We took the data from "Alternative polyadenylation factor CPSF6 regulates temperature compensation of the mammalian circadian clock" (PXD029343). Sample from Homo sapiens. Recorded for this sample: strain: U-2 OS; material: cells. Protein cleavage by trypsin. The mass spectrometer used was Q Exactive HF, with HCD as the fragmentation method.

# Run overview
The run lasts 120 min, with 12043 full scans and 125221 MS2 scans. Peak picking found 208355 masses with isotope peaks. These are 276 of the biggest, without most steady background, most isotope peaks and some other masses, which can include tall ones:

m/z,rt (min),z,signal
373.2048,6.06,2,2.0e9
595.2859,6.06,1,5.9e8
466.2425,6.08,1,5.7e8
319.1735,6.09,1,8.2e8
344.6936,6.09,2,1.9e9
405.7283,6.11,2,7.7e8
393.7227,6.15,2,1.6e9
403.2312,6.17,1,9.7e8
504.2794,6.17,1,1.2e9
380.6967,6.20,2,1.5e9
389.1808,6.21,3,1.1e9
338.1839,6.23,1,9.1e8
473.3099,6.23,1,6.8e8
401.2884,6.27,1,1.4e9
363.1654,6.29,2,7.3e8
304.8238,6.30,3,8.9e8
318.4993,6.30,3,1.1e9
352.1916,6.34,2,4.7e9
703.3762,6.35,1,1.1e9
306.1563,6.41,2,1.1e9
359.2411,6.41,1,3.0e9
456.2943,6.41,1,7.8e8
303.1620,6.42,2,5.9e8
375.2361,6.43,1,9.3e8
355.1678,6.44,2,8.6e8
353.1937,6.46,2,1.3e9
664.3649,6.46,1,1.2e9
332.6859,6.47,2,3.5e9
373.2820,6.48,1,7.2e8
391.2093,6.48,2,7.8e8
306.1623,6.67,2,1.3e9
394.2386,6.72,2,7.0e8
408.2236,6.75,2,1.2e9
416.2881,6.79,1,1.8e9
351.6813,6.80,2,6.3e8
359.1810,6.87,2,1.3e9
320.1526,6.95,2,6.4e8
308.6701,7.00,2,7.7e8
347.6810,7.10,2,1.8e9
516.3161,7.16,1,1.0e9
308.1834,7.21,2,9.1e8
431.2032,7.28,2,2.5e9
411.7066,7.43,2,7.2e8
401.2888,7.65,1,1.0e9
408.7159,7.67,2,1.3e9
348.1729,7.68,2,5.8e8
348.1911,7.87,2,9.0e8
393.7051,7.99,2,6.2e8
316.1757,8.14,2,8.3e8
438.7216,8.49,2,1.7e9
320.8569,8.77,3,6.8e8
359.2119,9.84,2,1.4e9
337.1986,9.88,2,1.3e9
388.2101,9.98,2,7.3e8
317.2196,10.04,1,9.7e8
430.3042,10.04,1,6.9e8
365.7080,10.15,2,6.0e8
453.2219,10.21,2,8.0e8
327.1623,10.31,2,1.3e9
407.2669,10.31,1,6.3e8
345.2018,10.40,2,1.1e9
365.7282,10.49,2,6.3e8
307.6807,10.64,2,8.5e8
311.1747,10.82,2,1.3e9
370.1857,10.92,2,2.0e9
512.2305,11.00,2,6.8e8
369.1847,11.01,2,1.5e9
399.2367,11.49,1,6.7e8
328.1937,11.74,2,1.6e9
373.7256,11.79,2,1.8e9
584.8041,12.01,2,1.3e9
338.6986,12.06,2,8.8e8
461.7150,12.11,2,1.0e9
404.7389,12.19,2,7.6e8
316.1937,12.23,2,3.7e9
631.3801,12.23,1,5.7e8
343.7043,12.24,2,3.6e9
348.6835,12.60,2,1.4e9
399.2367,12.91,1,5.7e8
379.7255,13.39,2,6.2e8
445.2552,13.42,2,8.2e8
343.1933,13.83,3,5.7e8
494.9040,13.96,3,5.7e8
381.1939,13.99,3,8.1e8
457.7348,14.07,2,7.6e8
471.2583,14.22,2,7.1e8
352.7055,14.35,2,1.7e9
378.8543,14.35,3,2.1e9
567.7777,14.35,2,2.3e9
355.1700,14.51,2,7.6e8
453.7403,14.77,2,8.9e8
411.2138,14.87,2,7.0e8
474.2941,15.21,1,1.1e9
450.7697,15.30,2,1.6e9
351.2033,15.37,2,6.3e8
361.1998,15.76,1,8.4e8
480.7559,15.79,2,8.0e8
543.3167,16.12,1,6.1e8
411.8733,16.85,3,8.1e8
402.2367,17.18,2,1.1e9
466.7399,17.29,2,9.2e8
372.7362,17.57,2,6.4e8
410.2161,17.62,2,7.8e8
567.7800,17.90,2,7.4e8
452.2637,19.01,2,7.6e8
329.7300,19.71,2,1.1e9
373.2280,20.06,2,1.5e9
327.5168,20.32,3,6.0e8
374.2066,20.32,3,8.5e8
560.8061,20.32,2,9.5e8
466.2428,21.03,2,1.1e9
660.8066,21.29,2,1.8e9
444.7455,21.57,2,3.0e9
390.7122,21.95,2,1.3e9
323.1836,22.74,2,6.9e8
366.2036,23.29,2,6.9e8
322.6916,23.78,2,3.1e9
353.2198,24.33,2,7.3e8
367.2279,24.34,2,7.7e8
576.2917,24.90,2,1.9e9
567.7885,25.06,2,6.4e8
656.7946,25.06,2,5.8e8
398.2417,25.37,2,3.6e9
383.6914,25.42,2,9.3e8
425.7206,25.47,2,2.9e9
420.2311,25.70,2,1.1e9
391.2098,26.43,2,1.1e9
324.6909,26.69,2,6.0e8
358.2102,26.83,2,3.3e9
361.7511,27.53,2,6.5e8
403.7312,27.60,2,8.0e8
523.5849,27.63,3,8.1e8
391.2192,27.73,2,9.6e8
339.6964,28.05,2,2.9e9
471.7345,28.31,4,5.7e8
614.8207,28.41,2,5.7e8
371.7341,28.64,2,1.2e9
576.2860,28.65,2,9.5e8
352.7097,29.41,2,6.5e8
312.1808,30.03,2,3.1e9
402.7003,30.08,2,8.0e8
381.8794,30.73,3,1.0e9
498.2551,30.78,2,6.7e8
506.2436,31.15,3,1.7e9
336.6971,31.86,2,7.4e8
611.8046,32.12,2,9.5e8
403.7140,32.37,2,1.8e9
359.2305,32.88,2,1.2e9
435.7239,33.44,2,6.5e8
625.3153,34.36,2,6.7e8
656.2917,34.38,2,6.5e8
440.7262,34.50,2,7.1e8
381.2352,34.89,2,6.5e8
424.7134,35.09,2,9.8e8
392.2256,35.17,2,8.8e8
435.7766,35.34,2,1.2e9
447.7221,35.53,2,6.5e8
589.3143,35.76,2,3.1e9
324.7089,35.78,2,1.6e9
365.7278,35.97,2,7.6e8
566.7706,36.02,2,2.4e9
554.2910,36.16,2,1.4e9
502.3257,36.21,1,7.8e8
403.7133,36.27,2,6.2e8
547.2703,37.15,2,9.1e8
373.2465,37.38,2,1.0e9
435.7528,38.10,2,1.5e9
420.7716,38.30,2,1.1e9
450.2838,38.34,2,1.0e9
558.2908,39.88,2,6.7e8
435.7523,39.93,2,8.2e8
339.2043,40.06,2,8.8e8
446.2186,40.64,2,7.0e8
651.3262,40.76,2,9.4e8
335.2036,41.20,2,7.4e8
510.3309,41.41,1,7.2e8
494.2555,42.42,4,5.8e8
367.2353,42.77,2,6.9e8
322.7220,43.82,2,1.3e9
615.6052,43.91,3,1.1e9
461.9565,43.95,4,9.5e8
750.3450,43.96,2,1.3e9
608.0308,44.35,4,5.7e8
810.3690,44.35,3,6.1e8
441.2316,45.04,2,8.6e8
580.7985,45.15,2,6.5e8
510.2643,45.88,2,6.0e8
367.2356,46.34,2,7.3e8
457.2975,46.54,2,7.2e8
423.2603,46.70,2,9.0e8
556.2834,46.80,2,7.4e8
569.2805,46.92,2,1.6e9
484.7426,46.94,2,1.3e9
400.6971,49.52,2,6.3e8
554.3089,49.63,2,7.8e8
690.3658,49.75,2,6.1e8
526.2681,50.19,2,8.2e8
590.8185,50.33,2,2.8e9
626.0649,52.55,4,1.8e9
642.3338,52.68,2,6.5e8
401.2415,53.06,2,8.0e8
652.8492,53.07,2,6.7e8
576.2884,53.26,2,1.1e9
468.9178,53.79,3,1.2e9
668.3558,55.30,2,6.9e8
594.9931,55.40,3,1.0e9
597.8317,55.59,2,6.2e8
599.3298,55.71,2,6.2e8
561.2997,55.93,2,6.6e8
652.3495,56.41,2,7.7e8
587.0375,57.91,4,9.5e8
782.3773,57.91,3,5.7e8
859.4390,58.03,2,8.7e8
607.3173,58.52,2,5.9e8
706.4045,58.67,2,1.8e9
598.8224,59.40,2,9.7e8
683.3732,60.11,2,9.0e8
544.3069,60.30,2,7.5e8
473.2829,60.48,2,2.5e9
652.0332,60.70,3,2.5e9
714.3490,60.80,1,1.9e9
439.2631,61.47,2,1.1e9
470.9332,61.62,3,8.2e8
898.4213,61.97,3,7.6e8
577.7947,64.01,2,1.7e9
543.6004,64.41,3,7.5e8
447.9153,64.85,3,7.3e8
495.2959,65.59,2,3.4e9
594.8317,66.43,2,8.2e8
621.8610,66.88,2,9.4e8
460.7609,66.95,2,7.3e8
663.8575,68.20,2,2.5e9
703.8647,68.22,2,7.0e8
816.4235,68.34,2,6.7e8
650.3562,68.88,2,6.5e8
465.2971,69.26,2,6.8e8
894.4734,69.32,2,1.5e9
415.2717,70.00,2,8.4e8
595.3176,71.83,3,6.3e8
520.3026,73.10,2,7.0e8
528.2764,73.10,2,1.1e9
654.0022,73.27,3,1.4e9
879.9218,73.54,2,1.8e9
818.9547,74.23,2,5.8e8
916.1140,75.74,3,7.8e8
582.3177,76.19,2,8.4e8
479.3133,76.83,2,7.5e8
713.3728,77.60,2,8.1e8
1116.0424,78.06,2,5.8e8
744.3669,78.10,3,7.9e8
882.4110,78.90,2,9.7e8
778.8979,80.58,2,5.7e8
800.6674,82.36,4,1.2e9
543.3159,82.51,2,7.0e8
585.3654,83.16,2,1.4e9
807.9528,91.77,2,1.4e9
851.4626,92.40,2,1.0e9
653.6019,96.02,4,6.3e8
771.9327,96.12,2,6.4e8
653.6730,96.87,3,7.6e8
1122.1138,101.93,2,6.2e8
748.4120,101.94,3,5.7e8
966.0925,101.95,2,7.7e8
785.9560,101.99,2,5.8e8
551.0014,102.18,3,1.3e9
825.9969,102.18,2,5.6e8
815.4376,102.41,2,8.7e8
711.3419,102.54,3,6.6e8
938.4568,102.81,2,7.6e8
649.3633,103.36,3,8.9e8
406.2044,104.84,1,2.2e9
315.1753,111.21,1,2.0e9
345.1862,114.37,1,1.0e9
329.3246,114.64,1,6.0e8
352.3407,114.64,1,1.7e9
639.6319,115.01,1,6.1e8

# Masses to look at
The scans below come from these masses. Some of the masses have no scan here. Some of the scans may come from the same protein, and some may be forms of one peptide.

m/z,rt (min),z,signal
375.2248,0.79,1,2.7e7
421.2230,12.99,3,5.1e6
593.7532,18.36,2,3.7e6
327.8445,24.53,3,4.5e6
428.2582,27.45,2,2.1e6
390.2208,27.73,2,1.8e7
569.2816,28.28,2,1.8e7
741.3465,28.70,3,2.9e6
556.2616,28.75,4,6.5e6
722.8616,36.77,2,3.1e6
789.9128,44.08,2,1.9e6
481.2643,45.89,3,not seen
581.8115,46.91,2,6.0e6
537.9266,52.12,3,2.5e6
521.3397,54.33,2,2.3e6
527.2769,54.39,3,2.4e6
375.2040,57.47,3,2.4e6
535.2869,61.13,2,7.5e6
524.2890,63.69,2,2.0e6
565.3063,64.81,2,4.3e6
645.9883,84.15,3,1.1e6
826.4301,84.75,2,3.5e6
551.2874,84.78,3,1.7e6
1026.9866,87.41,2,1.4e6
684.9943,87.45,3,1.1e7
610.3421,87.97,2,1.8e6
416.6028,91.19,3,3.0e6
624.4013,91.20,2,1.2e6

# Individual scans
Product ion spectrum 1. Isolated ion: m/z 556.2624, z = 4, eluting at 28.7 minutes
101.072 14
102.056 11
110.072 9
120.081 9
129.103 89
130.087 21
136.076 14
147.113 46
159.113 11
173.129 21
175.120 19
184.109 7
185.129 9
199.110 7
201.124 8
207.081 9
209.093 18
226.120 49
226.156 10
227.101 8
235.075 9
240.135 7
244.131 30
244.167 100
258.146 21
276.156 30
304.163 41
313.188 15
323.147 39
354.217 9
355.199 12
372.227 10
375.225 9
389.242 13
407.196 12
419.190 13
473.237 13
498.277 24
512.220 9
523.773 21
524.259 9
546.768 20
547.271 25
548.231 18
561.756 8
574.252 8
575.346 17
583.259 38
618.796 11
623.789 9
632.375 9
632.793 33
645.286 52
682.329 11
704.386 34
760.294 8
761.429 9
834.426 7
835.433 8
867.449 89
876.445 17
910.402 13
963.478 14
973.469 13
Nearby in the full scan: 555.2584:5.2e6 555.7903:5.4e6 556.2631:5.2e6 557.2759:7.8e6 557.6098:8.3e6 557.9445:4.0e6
Candidates, best first: {"AATM[+15.9949]TAAGHHAEVVVDPEDER": "fairly confident"}
From: Bystin (BYSL, Q13895)
Annotated peaks: 175.120 y(1) | 304.163 y(2) | 419.190 y(3) | 548.231 y(4) | 645.286 y(5) | 323.147 y(5)²⁺ | 244.131 b(3) | 583.259 b(12)²⁺ | 632.793 b(13)²⁺ | 682.329 b(14)²⁺ | 226.120 b(3)-H2O | 574.252 b(12)-H2O²⁺ | 623.789 b(13)-H2O²⁺ | 102.056 immonium E | 110.072 immonium H
Probable co-eluting peptide: DKYESLVEK/2 at m/z 555.79, with 147.113 y(1) | 276.156 y(2) | 375.225 y(3) | 407.196 b(3) | 575.346 y(5) | 704.386 y(6) | 867.449 y(7)

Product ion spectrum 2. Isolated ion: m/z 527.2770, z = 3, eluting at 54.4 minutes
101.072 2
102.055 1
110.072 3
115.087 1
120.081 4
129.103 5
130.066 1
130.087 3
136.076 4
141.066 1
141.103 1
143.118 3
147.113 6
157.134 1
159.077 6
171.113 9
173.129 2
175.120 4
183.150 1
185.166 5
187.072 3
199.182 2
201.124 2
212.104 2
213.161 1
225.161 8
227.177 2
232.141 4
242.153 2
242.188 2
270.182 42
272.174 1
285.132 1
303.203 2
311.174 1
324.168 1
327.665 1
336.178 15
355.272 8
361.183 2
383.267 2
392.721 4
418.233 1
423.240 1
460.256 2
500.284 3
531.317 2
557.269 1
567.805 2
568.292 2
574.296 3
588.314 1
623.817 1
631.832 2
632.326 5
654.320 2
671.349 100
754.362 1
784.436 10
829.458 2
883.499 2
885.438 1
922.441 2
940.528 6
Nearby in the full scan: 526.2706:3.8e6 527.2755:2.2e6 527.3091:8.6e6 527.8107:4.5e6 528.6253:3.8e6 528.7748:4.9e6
Candidates, best first: {"N[+0.9840]ALQQENHIIDGVK": "leaning"}
From: SRA stem-loop-interacting RNA-binding protein, mitochondrial (SLIRP, Q9GZT3), if the peptide is right
Annotated peaks: 147.113 y(1) | 303.203 y(3) | 418.233 y(4) | 531.317 y(5) | 187.072 b(2) | 129.103 y(1)-H2O | 130.087 y(1)-NH3 | 567.805 y(10)-H2O²⁺ | 568.292 y(10)-NH3²⁺ | 631.832 y(11)-H2O²⁺ | 632.326 y(11)-NH3²⁺ | 159.077 a(2) | 101.072 immonium Q | 102.055 immonium E | 110.072 immonium H

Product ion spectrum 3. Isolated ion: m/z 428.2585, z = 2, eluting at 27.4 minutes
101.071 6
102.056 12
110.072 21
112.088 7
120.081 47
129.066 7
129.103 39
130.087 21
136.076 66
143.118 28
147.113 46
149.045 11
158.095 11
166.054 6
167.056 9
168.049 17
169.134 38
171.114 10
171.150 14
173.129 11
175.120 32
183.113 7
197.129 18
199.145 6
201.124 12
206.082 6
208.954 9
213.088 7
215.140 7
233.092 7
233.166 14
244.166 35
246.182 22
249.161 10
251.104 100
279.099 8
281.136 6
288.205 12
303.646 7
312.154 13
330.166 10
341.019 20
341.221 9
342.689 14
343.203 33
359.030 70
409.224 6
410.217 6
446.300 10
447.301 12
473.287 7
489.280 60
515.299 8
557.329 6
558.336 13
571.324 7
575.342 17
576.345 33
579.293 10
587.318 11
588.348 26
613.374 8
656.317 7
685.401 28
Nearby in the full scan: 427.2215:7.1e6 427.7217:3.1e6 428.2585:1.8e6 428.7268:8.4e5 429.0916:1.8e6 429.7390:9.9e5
Candidates, best first: {"AVPVGSGLR": "confident"}
From: tRNA dimethylallyltransferase (TRIT1, Q9H3H1)
Annotated peaks: 175.120 y(1) | 288.205 y(2) | 489.280 y(5) | 588.348 y(6) | 685.401 y(7) | 343.203 y(7)²⁺ | 171.114 b(2) | 158.095 y(1)-NH3 | 571.324 y(6)-NH3 | 143.118 a(2) | 112.088 immonium R-NH3

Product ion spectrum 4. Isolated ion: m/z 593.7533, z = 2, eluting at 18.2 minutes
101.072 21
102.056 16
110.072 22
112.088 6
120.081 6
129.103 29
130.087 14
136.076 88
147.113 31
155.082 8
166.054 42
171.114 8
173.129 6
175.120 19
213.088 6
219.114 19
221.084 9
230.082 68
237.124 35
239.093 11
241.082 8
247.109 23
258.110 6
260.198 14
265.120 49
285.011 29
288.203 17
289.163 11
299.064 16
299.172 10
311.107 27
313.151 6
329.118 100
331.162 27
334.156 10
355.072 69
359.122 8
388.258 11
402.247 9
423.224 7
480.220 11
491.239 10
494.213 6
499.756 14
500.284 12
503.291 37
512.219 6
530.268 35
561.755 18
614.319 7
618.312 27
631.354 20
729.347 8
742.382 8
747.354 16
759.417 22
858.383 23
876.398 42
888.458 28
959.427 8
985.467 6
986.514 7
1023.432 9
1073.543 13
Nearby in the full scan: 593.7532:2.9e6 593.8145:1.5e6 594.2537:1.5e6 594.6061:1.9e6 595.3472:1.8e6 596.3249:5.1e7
Candidates, best first: {"YM[+15.9949]EEN[+0.9840]DQLK": "confident"}
From: B-cell receptor-associated protein 31 (BCAP31, P51572)
Annotated peaks: 147.113 y(1) | 260.198 y(2) | 388.258 y(3) | 618.312 y(5) | 747.354 y(6) | 876.398 y(7) | 1023.432 y(8) | 512.219 y(8)²⁺ | 311.107 b(2) | 129.103 y(1)-H2O | 130.087 y(1)-NH3 | 729.347 y(6)-H2O | 858.383 y(7)-H2O | 480.220 y(8)-CH4SO²⁺ | 247.109 b(2)-CH4SO | 561.755 prec-CH4SO²⁺ | 359.122 internal-N[+0.9840]DQ | 101.072 immonium Q | 102.056 immonium E | 136.076 immonium Y

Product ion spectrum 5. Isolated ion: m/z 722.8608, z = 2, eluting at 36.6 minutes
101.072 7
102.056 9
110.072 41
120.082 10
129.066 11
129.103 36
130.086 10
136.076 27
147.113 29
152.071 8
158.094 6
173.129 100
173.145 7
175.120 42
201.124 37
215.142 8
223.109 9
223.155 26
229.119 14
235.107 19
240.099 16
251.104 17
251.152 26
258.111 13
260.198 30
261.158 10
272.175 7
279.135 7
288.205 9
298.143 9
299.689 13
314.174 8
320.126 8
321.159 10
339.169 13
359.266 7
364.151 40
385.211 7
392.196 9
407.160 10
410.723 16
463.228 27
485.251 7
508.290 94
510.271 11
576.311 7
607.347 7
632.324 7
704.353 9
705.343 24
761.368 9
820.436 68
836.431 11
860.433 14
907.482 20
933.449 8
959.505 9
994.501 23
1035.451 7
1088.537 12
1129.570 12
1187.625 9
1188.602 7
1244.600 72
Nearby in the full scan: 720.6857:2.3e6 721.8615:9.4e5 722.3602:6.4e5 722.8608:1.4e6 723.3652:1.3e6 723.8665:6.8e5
Candidates, best first: {"EQVEVVEFHSNK": "confident"}
From: 40S small subunit processome assembly factor 1 (FSAF1, Q8NDD1)
Annotated peaks: 147.113 y(1) | 261.158 y(2) | 485.251 y(4) | 632.324 y(5) | 761.368 y(6) | 860.433 y(7) | 959.505 y(8) | 1088.537 y(9) | 1187.625 y(10) | 258.111 b(2) | 129.103 y(1)-H2O | 130.086 y(1)-NH3 | 240.099 b(2)-H2O | 339.169 b(3)-H2O | 102.056 a(1) | 101.072 immonium Q | 110.072 immonium H | 120.082 immonium F

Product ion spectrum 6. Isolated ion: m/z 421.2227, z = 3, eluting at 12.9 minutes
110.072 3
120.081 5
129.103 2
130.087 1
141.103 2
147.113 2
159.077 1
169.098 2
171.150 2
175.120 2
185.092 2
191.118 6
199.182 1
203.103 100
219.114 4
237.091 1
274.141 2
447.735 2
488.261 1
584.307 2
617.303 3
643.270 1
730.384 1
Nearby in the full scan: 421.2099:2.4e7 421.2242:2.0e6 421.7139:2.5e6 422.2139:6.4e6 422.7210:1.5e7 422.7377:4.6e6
Candidates, best first: {"APAQPAM[+15.9949]HAVPR": "fairly confident"}
From: F-box/LRR-repeat protein 18 (FBXL18, Q96ME1)
Annotated peaks: 175.120 y(1) | 447.735 y(8)²⁺ | 169.098 b(2) | 141.103 a(2) | 110.072 immonium H

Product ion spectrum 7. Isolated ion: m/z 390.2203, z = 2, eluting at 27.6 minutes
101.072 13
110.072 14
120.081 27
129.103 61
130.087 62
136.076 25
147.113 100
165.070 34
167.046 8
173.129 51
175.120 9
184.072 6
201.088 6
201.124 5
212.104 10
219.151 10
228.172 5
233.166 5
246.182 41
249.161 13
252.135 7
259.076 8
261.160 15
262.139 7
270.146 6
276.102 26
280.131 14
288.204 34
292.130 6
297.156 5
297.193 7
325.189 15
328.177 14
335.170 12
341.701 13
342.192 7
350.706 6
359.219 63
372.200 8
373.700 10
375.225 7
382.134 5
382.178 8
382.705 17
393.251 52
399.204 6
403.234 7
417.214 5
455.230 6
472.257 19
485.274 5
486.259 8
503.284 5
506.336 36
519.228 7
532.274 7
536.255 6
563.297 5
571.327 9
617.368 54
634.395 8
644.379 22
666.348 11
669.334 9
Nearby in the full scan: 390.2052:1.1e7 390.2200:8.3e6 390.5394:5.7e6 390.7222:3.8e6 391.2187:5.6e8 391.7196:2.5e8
Candidates, best first: {"TAPSYIK": "doubtful", "DSALFVK": "doubtful"}
More than one peptide fits the precursor and some of the fragments.
From: Putative malate dehydrogenase 1B (MDH1B, Q5I0G3), if the peptide is right
Annotated peaks (top candidate): 147.113 y(1) | 270.146 b(3) | 129.103 y(1)-H2O | 130.087 y(1)-NH3 | 252.135 b(3)-H2O | 136.076 immonium Y

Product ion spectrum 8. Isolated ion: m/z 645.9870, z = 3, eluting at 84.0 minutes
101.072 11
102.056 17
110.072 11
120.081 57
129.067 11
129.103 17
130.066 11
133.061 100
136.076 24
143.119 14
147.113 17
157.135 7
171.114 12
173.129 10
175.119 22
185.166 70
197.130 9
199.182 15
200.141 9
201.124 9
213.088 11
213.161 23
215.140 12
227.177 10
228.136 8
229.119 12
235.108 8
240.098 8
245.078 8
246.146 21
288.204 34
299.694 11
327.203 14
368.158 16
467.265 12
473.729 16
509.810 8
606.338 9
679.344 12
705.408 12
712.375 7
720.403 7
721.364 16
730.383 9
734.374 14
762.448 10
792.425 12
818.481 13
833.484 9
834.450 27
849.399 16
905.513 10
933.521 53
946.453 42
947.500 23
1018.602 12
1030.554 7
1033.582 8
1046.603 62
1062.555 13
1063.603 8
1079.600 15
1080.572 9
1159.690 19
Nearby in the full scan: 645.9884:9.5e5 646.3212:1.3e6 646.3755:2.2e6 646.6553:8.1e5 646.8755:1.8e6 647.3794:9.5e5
Candidates, best first: {"ELNM[+15.9949]IIM[+15.9949]LPDETTDLR": "fairly confident"}
From: Serpin B6 (SERPINB6, P35237)
Annotated peaks: 175.119 y(1) | 288.204 y(2) | 734.374 y(6) | 849.399 y(7) | 946.453 y(8) | 473.729 y(8)²⁺ | 730.383 b(6) | 712.375 b(6)-H2O | 102.056 a(1) | 215.140 a(2)

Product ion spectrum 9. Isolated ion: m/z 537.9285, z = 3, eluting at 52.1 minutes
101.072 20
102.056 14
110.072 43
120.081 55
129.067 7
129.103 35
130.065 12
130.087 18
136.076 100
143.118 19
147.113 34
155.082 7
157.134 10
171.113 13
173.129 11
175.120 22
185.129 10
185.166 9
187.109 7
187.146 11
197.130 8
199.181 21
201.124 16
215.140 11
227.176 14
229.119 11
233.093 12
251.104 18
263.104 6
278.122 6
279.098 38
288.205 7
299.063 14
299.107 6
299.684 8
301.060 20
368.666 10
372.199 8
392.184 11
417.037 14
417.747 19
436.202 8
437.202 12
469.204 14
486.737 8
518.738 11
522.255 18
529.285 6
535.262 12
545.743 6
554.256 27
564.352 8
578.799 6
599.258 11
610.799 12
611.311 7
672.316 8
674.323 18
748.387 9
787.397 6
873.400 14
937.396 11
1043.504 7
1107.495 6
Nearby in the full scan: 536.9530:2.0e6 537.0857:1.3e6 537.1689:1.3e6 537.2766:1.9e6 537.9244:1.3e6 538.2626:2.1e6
Candidates, best first: {"YDLIAVSNHYGGM[+15.9949]R": "confident"}
From: Ubiquitin carboxyl-terminal hydrolase 11 (USP11, P51784)
Annotated peaks: 175.120 y(1) | 436.202 y(4) | 599.258 y(5) | 368.666 y(6)²⁺ | 937.396 y(8) | 469.204 y(8)²⁺ | 518.738 y(9)²⁺ | 1107.495 y(10) | 554.256 y(10)²⁺ | 610.799 y(11)²⁺ | 279.098 b(2) | 392.184 b(3) | 372.199 y(4)-CH4SO | 535.262 y(5)-CH4SO | 873.400 y(8)-CH4SO | 437.202 y(8)-CH4SO²⁺ | 486.737 y(9)-CH4SO²⁺ | 1043.504 y(10)-CH4SO | 522.255 y(10)-CH4SO²⁺ | 545.743 y(10)-NH3²⁺ | 578.799 y(11)-CH4SO²⁺ | 251.104 a(2) | 110.072 immonium H | 136.076 immonium Y

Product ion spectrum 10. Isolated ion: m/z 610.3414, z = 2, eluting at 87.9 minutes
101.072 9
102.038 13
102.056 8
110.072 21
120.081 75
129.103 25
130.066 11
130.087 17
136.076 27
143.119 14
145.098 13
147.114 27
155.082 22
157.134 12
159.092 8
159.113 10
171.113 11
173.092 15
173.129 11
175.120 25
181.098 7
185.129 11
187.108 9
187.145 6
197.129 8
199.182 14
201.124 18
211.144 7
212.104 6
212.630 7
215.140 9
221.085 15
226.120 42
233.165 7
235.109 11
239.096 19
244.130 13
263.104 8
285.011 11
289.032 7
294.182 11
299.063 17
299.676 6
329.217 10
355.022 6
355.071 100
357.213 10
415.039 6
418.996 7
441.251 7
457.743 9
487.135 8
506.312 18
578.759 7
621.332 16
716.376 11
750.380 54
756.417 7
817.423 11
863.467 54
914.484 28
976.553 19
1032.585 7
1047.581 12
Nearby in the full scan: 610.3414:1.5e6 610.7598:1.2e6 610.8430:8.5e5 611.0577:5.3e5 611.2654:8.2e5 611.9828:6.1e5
Candidates, best first: {"ATALIEDIFAR": "confident"}
From: tRNA dimethylallyltransferase (TRIT1, Q9H3H1)
Annotated peaks: 175.120 y(1) | 506.312 y(4) | 621.332 y(5) | 750.380 y(6) | 863.467 y(7) | 976.553 y(8) | 1047.581 y(9) | 173.092 b(2) | 244.130 b(3) | 357.213 b(4) | 155.082 b(2)-H2O | 226.120 b(3)-H2O | 145.098 a(2) | 329.217 a(4) | 102.056 immonium E | 120.081 immonium F

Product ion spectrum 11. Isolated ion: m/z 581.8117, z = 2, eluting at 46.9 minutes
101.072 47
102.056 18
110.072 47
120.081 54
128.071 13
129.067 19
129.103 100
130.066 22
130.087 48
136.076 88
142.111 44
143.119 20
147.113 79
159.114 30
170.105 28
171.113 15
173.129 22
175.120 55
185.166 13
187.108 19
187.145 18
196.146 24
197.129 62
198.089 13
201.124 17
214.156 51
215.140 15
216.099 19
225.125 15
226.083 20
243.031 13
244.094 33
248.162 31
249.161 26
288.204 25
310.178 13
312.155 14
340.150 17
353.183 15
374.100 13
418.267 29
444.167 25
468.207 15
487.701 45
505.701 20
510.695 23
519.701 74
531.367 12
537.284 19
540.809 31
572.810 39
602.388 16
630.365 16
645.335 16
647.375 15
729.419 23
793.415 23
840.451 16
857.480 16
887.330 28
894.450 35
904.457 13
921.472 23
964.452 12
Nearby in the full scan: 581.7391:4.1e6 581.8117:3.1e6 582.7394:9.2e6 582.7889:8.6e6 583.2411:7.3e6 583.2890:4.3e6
Candidates, best first: {"QIQDM[+15.9949]LGLTK": "confident"}
From: Protein transport protein Sec23B (SEC23B, Q15437)
Annotated peaks: 147.113 y(1) | 248.162 y(2) | 418.267 y(4) | 793.415 y(7) | 921.472 y(8) | 129.103 y(1)-H2O | 130.087 y(1)-NH3 | 729.419 y(7)-CH4SO | 857.480 y(8)-CH4SO | 904.457 y(8)-NH3 | 225.125 b(2)-NH3 | 353.183 b(3)-NH3 | 468.207 b(4)-NH3 | 101.072 a(1) | 214.156 a(2) | 572.810 prec-H2O²⁺

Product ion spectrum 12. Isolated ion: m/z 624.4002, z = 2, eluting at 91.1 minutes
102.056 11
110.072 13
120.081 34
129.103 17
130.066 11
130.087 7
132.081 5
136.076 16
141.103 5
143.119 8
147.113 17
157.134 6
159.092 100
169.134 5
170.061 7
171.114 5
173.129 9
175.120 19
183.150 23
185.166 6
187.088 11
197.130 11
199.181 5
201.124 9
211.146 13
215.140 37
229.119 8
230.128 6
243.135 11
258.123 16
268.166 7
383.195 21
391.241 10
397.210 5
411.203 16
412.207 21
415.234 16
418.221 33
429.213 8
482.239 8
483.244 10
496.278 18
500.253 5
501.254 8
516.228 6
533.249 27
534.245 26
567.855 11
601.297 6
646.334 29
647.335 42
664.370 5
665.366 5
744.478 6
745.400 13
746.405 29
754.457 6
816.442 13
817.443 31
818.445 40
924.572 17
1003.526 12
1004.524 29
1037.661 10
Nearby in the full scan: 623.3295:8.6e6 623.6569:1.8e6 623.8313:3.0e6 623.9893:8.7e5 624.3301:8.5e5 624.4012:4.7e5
Candidates, best first: {"LPLGLLLHPFK": "confident"}
From: Protein transport protein Sec24A (SEC24A, O95486)
Annotated peaks: 147.113 y(1) | 391.241 y(3) | 754.457 y(6) | 924.572 y(8) | 1037.661 y(9) | 567.855 y(10)²⁺ | 211.146 b(2) | 129.103 y(1)-H2O | 130.087 y(1)-NH3 | 183.150 a(2) | 110.072 immonium H | 120.081 immonium F

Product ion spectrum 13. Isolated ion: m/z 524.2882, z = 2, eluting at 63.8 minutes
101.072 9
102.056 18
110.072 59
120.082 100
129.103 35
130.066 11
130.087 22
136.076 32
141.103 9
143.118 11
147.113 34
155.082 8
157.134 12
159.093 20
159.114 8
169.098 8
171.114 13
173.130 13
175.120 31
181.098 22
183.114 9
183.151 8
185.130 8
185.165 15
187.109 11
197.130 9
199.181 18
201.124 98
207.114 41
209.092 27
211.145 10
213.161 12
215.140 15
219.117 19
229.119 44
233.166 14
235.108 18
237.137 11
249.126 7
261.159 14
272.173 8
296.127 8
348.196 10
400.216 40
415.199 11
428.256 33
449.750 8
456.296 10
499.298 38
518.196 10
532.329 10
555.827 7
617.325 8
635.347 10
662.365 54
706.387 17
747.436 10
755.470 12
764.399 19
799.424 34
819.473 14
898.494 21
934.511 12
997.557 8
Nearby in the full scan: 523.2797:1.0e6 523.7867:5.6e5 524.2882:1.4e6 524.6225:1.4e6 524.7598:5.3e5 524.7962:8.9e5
Candidates, best first: {"DILALM[+15.9949]EVK": "fairly confident"}
From: THAP domain-containing protein 11 (THAP11, Q96EK4)
Annotated peaks: 147.113 y(1) | 635.347 y(5) | 706.387 y(6) | 819.473 y(7) | 229.119 b(2) | 129.103 y(1)-H2O | 130.087 y(1)-NH3 | 755.470 y(7)-CH4SO | 201.124 a(2) | 102.056 immonium E

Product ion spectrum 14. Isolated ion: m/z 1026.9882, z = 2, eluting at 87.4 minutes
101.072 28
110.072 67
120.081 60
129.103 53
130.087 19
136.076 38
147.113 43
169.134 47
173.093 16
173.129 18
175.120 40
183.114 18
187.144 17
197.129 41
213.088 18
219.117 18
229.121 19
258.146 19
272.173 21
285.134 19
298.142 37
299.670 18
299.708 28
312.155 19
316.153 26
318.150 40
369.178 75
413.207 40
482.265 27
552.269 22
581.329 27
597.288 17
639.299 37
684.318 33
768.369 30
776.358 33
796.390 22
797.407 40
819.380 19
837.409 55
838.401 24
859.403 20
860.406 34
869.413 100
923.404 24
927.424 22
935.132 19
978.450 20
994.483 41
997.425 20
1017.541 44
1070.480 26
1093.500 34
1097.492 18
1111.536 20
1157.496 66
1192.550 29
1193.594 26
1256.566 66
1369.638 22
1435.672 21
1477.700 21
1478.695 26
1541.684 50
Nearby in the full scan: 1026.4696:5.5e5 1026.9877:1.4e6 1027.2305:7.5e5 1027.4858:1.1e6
Candidates, best first: {"VTDPVGDIVSFM[+15.9949]HSFEEK": "confident"}
From: FAS-associated factor 2 (FAF2, Q96CS3)
Annotated peaks: 147.113 y(1) | 552.269 y(4) | 639.299 y(5) | 776.358 y(6) | 923.404 y(7) | 1070.480 y(8) | 1157.496 y(9) | 1256.566 y(10) | 1369.638 y(11) | 1541.684 y(13) | 869.413 y(15)²⁺ | 316.153 b(3) | 413.207 b(4) | 684.318 b(7) | 797.407 b(8) | 129.103 y(1)-H2O | 130.087 y(1)-NH3 | 258.146 y(2)-H2O | 859.403 y(7)-CH4SO | 1093.500 y(9)-CH4SO | 1477.700 y(13)-CH4SO | 860.406 y(15)-H2O²⁺ | 183.114 b(2)-H2O | 298.142 b(3)-H2O | 173.129 a(2) | 169.134 internal-PV-CO | 197.129 internal-PV | 213.088 internal-DP | 229.121 internal-DI | 312.155 internal-DPV | 369.178 internal-DPVG | 482.265 internal-PVGDI | 581.329 internal-PVGDIV | 110.072 immonium H | 120.081 immonium F | 1478.695 y(13)-CH4SO isotope

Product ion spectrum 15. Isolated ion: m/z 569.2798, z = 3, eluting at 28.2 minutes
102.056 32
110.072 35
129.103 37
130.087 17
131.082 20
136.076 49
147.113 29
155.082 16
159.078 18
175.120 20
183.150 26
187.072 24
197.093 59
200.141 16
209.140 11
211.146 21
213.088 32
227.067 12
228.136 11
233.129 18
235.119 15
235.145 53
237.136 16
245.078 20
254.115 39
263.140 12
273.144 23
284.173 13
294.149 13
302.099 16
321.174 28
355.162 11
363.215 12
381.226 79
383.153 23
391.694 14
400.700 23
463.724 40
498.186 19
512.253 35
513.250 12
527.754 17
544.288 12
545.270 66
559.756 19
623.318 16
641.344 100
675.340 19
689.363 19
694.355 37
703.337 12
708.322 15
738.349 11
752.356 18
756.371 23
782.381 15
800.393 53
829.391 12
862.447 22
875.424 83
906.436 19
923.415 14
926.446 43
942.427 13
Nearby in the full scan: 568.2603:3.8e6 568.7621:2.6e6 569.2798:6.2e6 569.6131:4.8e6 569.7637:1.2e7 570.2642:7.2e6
Candidates, best first: {"HVQSLEPDPGTPGSER": "fairly confident"}
From: ADP-ribosylhydrolase ARH3 (ADPRS, Q9NX46)
Annotated peaks: 175.120 y(1) | 545.270 y(5) | 703.337 y(7) | 800.393 y(8) | 400.700 y(8)²⁺ | 237.136 b(2) | 694.355 b(6) | 906.436 b(8) | 782.381 y(8)-H2O | 391.694 y(8)-H2O²⁺ | 209.140 a(2) | 102.056 immonium E | 110.072 immonium H

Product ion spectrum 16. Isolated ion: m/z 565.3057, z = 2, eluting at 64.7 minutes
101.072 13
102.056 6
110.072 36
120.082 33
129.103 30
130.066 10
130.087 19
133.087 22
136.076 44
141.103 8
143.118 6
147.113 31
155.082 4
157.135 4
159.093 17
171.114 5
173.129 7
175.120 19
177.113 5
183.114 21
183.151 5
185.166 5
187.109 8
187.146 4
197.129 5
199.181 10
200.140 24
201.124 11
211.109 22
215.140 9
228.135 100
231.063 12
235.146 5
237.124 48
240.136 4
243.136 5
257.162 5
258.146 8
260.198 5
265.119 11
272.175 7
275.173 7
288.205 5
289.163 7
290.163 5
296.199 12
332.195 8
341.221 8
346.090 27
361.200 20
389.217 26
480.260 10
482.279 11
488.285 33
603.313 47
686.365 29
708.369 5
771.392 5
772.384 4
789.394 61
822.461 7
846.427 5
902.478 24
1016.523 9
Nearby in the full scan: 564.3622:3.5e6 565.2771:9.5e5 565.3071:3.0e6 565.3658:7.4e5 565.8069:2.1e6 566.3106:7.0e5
Candidates, best first: {"LNIWDVGGQK": "confident"}
From: ADP-ribosylation factor-like protein 2 (ARL2, P36404)
Annotated peaks: 147.113 y(1) | 275.173 y(2) | 332.195 y(3) | 389.217 y(4) | 488.285 y(5) | 603.313 y(6) | 789.394 y(7) | 902.478 y(8) | 1016.523 y(9) | 228.135 b(2) | 341.221 b(3) | 129.103 y(1)-H2O | 130.087 y(1)-NH3 | 257.162 y(2)-H2O | 258.146 y(2)-NH3 | 211.109 b(2)-NH3 | 200.140 a(2) | 101.072 immonium Q | 159.093 immonium W

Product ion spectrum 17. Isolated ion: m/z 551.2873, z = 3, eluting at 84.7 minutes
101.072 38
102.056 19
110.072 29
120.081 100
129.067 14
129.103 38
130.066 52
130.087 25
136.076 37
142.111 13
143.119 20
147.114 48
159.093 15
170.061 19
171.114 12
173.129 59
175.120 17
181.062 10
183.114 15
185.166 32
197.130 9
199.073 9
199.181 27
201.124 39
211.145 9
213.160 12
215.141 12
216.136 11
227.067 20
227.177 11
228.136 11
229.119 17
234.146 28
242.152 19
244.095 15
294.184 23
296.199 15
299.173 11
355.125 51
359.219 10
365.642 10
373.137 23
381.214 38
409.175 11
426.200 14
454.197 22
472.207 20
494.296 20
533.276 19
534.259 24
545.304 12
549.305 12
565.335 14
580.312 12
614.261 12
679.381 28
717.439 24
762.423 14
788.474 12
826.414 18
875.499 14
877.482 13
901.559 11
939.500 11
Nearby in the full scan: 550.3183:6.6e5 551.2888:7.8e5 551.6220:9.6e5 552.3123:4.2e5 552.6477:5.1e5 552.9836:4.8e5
Candidates, best first: {"EDQVIQLM[+15.9949]NAIFSK": "confident"}
From: Dolichyl-diphosphooligosaccharide--protein glycosyltransferase subunit 2 (RPN2, P04844)
Annotated peaks: 147.114 y(1) | 234.146 y(2) | 381.214 y(3) | 494.296 y(4) | 565.335 y(5) | 679.381 y(6) | 826.414 y(7) | 939.500 y(8) | 373.137 b(3) | 472.207 b(4) | 129.103 y(1)-H2O | 130.087 y(1)-NH3 | 216.136 y(2)-H2O | 875.499 y(8)-CH4SO | 227.067 b(2)-H2O | 355.125 b(3)-H2O | 454.197 b(4)-H2O | 102.056 a(1) | 299.173 internal-NAI | 101.072 immonium Q | 120.081 immonium F

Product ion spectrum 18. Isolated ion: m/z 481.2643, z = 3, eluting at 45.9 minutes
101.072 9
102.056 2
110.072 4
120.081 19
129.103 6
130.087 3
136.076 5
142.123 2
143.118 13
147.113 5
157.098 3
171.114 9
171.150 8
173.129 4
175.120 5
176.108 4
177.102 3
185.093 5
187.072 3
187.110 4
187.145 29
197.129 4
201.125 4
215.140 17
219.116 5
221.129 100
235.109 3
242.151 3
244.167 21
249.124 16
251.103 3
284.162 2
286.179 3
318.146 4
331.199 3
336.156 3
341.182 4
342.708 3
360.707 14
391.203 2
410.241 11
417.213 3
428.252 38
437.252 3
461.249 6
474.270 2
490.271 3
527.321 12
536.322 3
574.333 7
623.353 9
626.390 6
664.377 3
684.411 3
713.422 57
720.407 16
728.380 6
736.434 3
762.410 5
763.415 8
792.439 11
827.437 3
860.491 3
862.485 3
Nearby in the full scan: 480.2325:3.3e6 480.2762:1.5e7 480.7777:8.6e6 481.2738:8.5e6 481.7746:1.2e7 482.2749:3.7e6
Candidates, best first: {"TIEGITVTVHM[+15.9949]PK": "confident"}
From: AP-3 complex subunit mu-1 (AP3M1, Q9Y2T2)
Annotated peaks: 147.113 y(1) | 244.167 y(2) | 391.203 y(3) | 728.380 y(6) | 215.140 b(2) | 129.103 y(1)-H2O | 130.087 y(1)-NH3 | 664.377 y(6)-CH4SO | 197.129 b(2)-H2O | 187.145 a(2) | 102.056 immonium E | 110.072 immonium H

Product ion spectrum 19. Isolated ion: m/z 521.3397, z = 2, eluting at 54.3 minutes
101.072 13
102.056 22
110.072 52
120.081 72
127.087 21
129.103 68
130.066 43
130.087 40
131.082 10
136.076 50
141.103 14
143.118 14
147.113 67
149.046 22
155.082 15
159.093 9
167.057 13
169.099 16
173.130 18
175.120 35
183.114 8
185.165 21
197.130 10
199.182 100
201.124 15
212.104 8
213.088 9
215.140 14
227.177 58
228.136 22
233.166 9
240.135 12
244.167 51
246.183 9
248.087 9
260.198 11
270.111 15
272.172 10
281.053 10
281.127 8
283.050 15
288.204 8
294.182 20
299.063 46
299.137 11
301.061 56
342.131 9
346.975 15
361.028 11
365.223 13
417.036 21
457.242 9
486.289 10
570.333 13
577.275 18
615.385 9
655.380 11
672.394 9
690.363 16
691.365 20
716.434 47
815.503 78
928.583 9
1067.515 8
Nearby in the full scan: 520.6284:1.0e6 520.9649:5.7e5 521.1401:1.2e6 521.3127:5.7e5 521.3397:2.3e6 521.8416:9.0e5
Candidates, best first: {"LLVTQQLVK": "confident"}
From: Cullin-associated NEDD8-dissociated protein 1 (CAND1, Q86VP6)
Annotated peaks: 147.113 y(1) | 246.183 y(2) | 244.167 y(4)²⁺ | 615.385 y(5) | 716.434 y(6) | 815.503 y(7) | 928.583 y(8) | 227.177 b(2) | 129.103 y(1)-H2O | 130.087 y(1)-NH3 | 199.182 a(2) | 457.242 internal-VTQQ | 101.072 immonium Q

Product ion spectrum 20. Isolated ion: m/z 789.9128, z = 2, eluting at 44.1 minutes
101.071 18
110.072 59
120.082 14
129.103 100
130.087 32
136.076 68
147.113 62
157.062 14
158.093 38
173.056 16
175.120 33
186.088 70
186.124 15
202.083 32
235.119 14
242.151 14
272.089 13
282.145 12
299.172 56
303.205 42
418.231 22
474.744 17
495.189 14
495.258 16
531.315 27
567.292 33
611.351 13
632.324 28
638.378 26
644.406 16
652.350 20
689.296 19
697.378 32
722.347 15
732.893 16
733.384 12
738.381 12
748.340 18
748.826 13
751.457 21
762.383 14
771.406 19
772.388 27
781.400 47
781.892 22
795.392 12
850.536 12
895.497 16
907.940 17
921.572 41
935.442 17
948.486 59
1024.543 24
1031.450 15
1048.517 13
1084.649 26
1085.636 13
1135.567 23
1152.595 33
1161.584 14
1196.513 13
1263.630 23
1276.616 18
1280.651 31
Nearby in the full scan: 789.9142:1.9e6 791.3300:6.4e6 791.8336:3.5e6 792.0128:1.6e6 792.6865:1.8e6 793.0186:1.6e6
Candidates, best first: {"NALQQENHIIDGVK": "fairly confident"}
From: SRA stem-loop-interacting RNA-binding protein, mitochondrial (SLIRP, Q9GZT3)
Annotated peaks: 147.113 y(1) | 303.205 y(3) | 418.231 y(4) | 531.315 y(5) | 644.406 y(6) | 895.497 y(8) | 1024.543 y(9) | 1152.595 y(10) | 1280.651 y(11) | 697.378 y(12)²⁺ | 732.893 y(13)²⁺ | 186.088 b(2) | 299.172 b(3) | 935.442 b(8) | 1048.517 b(9) | 1161.584 b(10) | 1276.616 b(11) | 129.103 y(1)-H2O | 130.087 y(1)-NH3 | 1135.567 y(10)-NH3 | 1263.630 y(11)-NH3 | 632.324 y(11)-NH3²⁺ | 282.145 b(3)-NH3 | 158.093 a(2) | 781.400 prec-NH3²⁺ | 173.056 internal-DG | 242.151 internal-LQ | 101.071 immonium Q | 110.072 immonium H

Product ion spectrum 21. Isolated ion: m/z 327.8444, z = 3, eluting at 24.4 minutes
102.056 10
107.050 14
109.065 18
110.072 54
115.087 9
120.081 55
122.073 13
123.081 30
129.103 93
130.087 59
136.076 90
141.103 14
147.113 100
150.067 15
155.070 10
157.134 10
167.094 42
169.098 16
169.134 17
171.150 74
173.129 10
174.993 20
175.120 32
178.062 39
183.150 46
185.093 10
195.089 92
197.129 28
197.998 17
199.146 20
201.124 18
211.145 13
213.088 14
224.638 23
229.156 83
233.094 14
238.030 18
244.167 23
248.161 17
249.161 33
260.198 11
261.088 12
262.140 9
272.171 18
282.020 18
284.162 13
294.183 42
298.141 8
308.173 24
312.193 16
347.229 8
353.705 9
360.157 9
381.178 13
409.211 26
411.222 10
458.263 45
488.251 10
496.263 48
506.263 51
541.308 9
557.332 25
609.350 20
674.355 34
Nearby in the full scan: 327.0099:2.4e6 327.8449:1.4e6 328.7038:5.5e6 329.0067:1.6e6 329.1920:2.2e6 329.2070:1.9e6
Candidates, best first: {"TLPQM[+15.9949]FTK": "tentative", "APYVGM[+15.9949]VTK": "doubtful"}
More than one peptide fits the precursor and some of the fragments.
From: Protein transport protein Sec24A (SEC24A, O95486), if the peptide is right
Annotated peaks (top candidate): 147.113 y(1) | 248.161 y(2) | 312.193 b(3) | 129.103 y(1)-H2O | 130.087 y(1)-NH3 | 197.129 b(2)-H2O | 294.183 b(3)-H2O | 120.081 immonium F

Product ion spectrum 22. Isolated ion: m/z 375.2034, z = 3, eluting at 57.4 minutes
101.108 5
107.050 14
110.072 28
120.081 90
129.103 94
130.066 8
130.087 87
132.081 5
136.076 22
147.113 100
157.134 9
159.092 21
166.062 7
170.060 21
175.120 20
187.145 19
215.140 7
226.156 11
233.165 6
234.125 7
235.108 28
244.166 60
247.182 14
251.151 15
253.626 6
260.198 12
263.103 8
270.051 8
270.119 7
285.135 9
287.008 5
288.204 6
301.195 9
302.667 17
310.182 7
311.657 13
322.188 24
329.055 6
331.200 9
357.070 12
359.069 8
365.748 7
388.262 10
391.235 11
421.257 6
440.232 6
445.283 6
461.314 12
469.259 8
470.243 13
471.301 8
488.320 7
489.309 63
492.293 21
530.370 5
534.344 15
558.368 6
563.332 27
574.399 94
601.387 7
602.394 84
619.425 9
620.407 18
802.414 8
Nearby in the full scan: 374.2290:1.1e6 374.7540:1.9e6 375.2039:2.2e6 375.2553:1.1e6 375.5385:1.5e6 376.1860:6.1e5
Candidates, best first: {"ALHFYTFPK": "confident"}
From: THAP domain-containing protein 11 (THAP11, Q96EK4)
Annotated peaks: 147.113 y(1) | 244.166 y(2) | 391.235 y(3) | 802.414 y(6) | 470.243 y(7)²⁺ | 322.188 b(3) | 469.259 b(4) | 129.103 y(1)-H2O | 130.087 y(1)-NH3 | 226.156 y(2)-H2O | 157.134 a(2) | 101.108 immonium K | 110.072 immonium H | 120.081 immonium F | 136.076 immonium Y

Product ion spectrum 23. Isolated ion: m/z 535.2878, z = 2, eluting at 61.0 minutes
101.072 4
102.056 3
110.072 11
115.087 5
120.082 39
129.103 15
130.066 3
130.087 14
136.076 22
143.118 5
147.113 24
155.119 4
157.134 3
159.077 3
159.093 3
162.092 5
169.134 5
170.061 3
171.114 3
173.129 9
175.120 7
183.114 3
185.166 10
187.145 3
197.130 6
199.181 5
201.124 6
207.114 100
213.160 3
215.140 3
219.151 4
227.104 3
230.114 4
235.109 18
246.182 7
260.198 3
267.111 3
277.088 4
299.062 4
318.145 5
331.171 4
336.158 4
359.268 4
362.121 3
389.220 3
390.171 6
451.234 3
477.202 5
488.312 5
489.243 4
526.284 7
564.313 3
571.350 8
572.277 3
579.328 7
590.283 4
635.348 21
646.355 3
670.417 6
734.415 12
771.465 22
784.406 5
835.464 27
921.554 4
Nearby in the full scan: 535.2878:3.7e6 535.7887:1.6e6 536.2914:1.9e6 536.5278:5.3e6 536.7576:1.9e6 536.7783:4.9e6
Candidates, best first: {"SFTVM[+15.9949]ELVK": "confident"}
From: Endoribonuclease LACTB2 (LACTB2, Q53H82)
Annotated peaks: 147.113 y(1) | 246.182 y(2) | 359.268 y(3) | 488.312 y(4) | 635.348 y(5) | 734.415 y(6) | 835.464 y(7) | 235.109 b(2) | 336.158 b(3) | 129.103 y(1)-H2O | 130.087 y(1)-NH3 | 571.350 y(5)-CH4SO | 670.417 y(6)-CH4SO | 771.465 y(7)-CH4SO | 318.145 b(3)-H2O | 207.114 a(2) | 526.284 prec-H2O²⁺ | 173.129 internal-TV-CO | 183.114 internal-TV-H2O | 185.166 internal-LV-CO | 201.124 internal-TV | 213.160 internal-LV | 277.088 internal-M[+15.9949]E | 390.171 internal-M[+15.9949]EL | 477.202 internal-TVM[+15.9949]E | 489.243 internal-VM[+15.9949]EL | 102.056 immonium E | 120.082 immonium F

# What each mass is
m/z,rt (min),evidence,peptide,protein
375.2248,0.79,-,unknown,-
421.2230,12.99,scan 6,APAQPAM[+15.9949]HAVPR,FBXL18
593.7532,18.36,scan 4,YM[+15.9949]EEN[+0.9840]DQLK,BCAP31
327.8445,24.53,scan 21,TLPQM[+15.9949]FTK (uncertain),"SEC24A, if the peptide is right"
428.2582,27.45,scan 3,AVPVGSGLR,TRIT1
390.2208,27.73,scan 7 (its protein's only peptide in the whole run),TAPSYIK (only a guess),"MDH1B, if the peptide is right (rests on one peptide)"
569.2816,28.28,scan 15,HVQSLEPDPGTPGSER,ADPRS
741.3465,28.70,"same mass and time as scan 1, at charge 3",AATM[+15.9949]TAAGHHAEVVVDPEDER,BYSL
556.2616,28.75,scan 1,AATM[+15.9949]TAAGHHAEVVVDPEDER,BYSL
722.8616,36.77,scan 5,EQVEVVEFHSNK,FSAF1
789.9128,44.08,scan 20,NALQQENHIIDGVK,SLIRP
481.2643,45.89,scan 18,TIEGITVTVHM[+15.9949]PK,AP3M1
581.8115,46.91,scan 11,QIQDM[+15.9949]LGLTK,SEC23B
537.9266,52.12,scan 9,YDLIAVSNHYGGM[+15.9949]R,USP11
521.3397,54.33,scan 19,LLVTQQLVK,CAND1
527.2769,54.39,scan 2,N[+0.9840]ALQQENHIIDGVK (uncertain),"SLIRP, if the peptide is right"
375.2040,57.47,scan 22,ALHFYTFPK,THAP11
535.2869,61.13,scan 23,SFTVM[+15.9949]ELVK,LACTB2
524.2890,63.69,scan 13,DILALM[+15.9949]EVK,THAP11
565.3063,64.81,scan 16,LNIWDVGGQK,ARL2
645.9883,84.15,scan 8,ELNM[+15.9949]IIM[+15.9949]LPDETTDLR,SERPINB6
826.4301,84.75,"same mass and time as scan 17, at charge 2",EDQVIQLM[+15.9949]NAIFSK,RPN2
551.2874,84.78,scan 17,EDQVIQLM[+15.9949]NAIFSK,RPN2
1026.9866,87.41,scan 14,VTDPVGDIVSFM[+15.9949]HSFEEK,FAF2
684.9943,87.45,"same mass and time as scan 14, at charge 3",VTDPVGDIVSFM[+15.9949]HSFEEK,FAF2
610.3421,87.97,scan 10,ATALIEDIFAR,TRIT1
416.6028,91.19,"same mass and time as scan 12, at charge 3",LPLGLLLHPFK,SEC24A
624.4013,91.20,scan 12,LPLGLLLHPFK,SEC24A

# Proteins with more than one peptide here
- Scans 3 and 10: 2 peptides of tRNA dimethylallyltransferase (TRIT1, Q9H3H1). These scans cover residues 9-17 and 102-112 of its 467 residues.
- Scans 13 and 22: 2 peptides of THAP domain-containing protein 11 (THAP11, Q96EK4). These scans cover residues 20-28 and 266-274 of its 314 residues.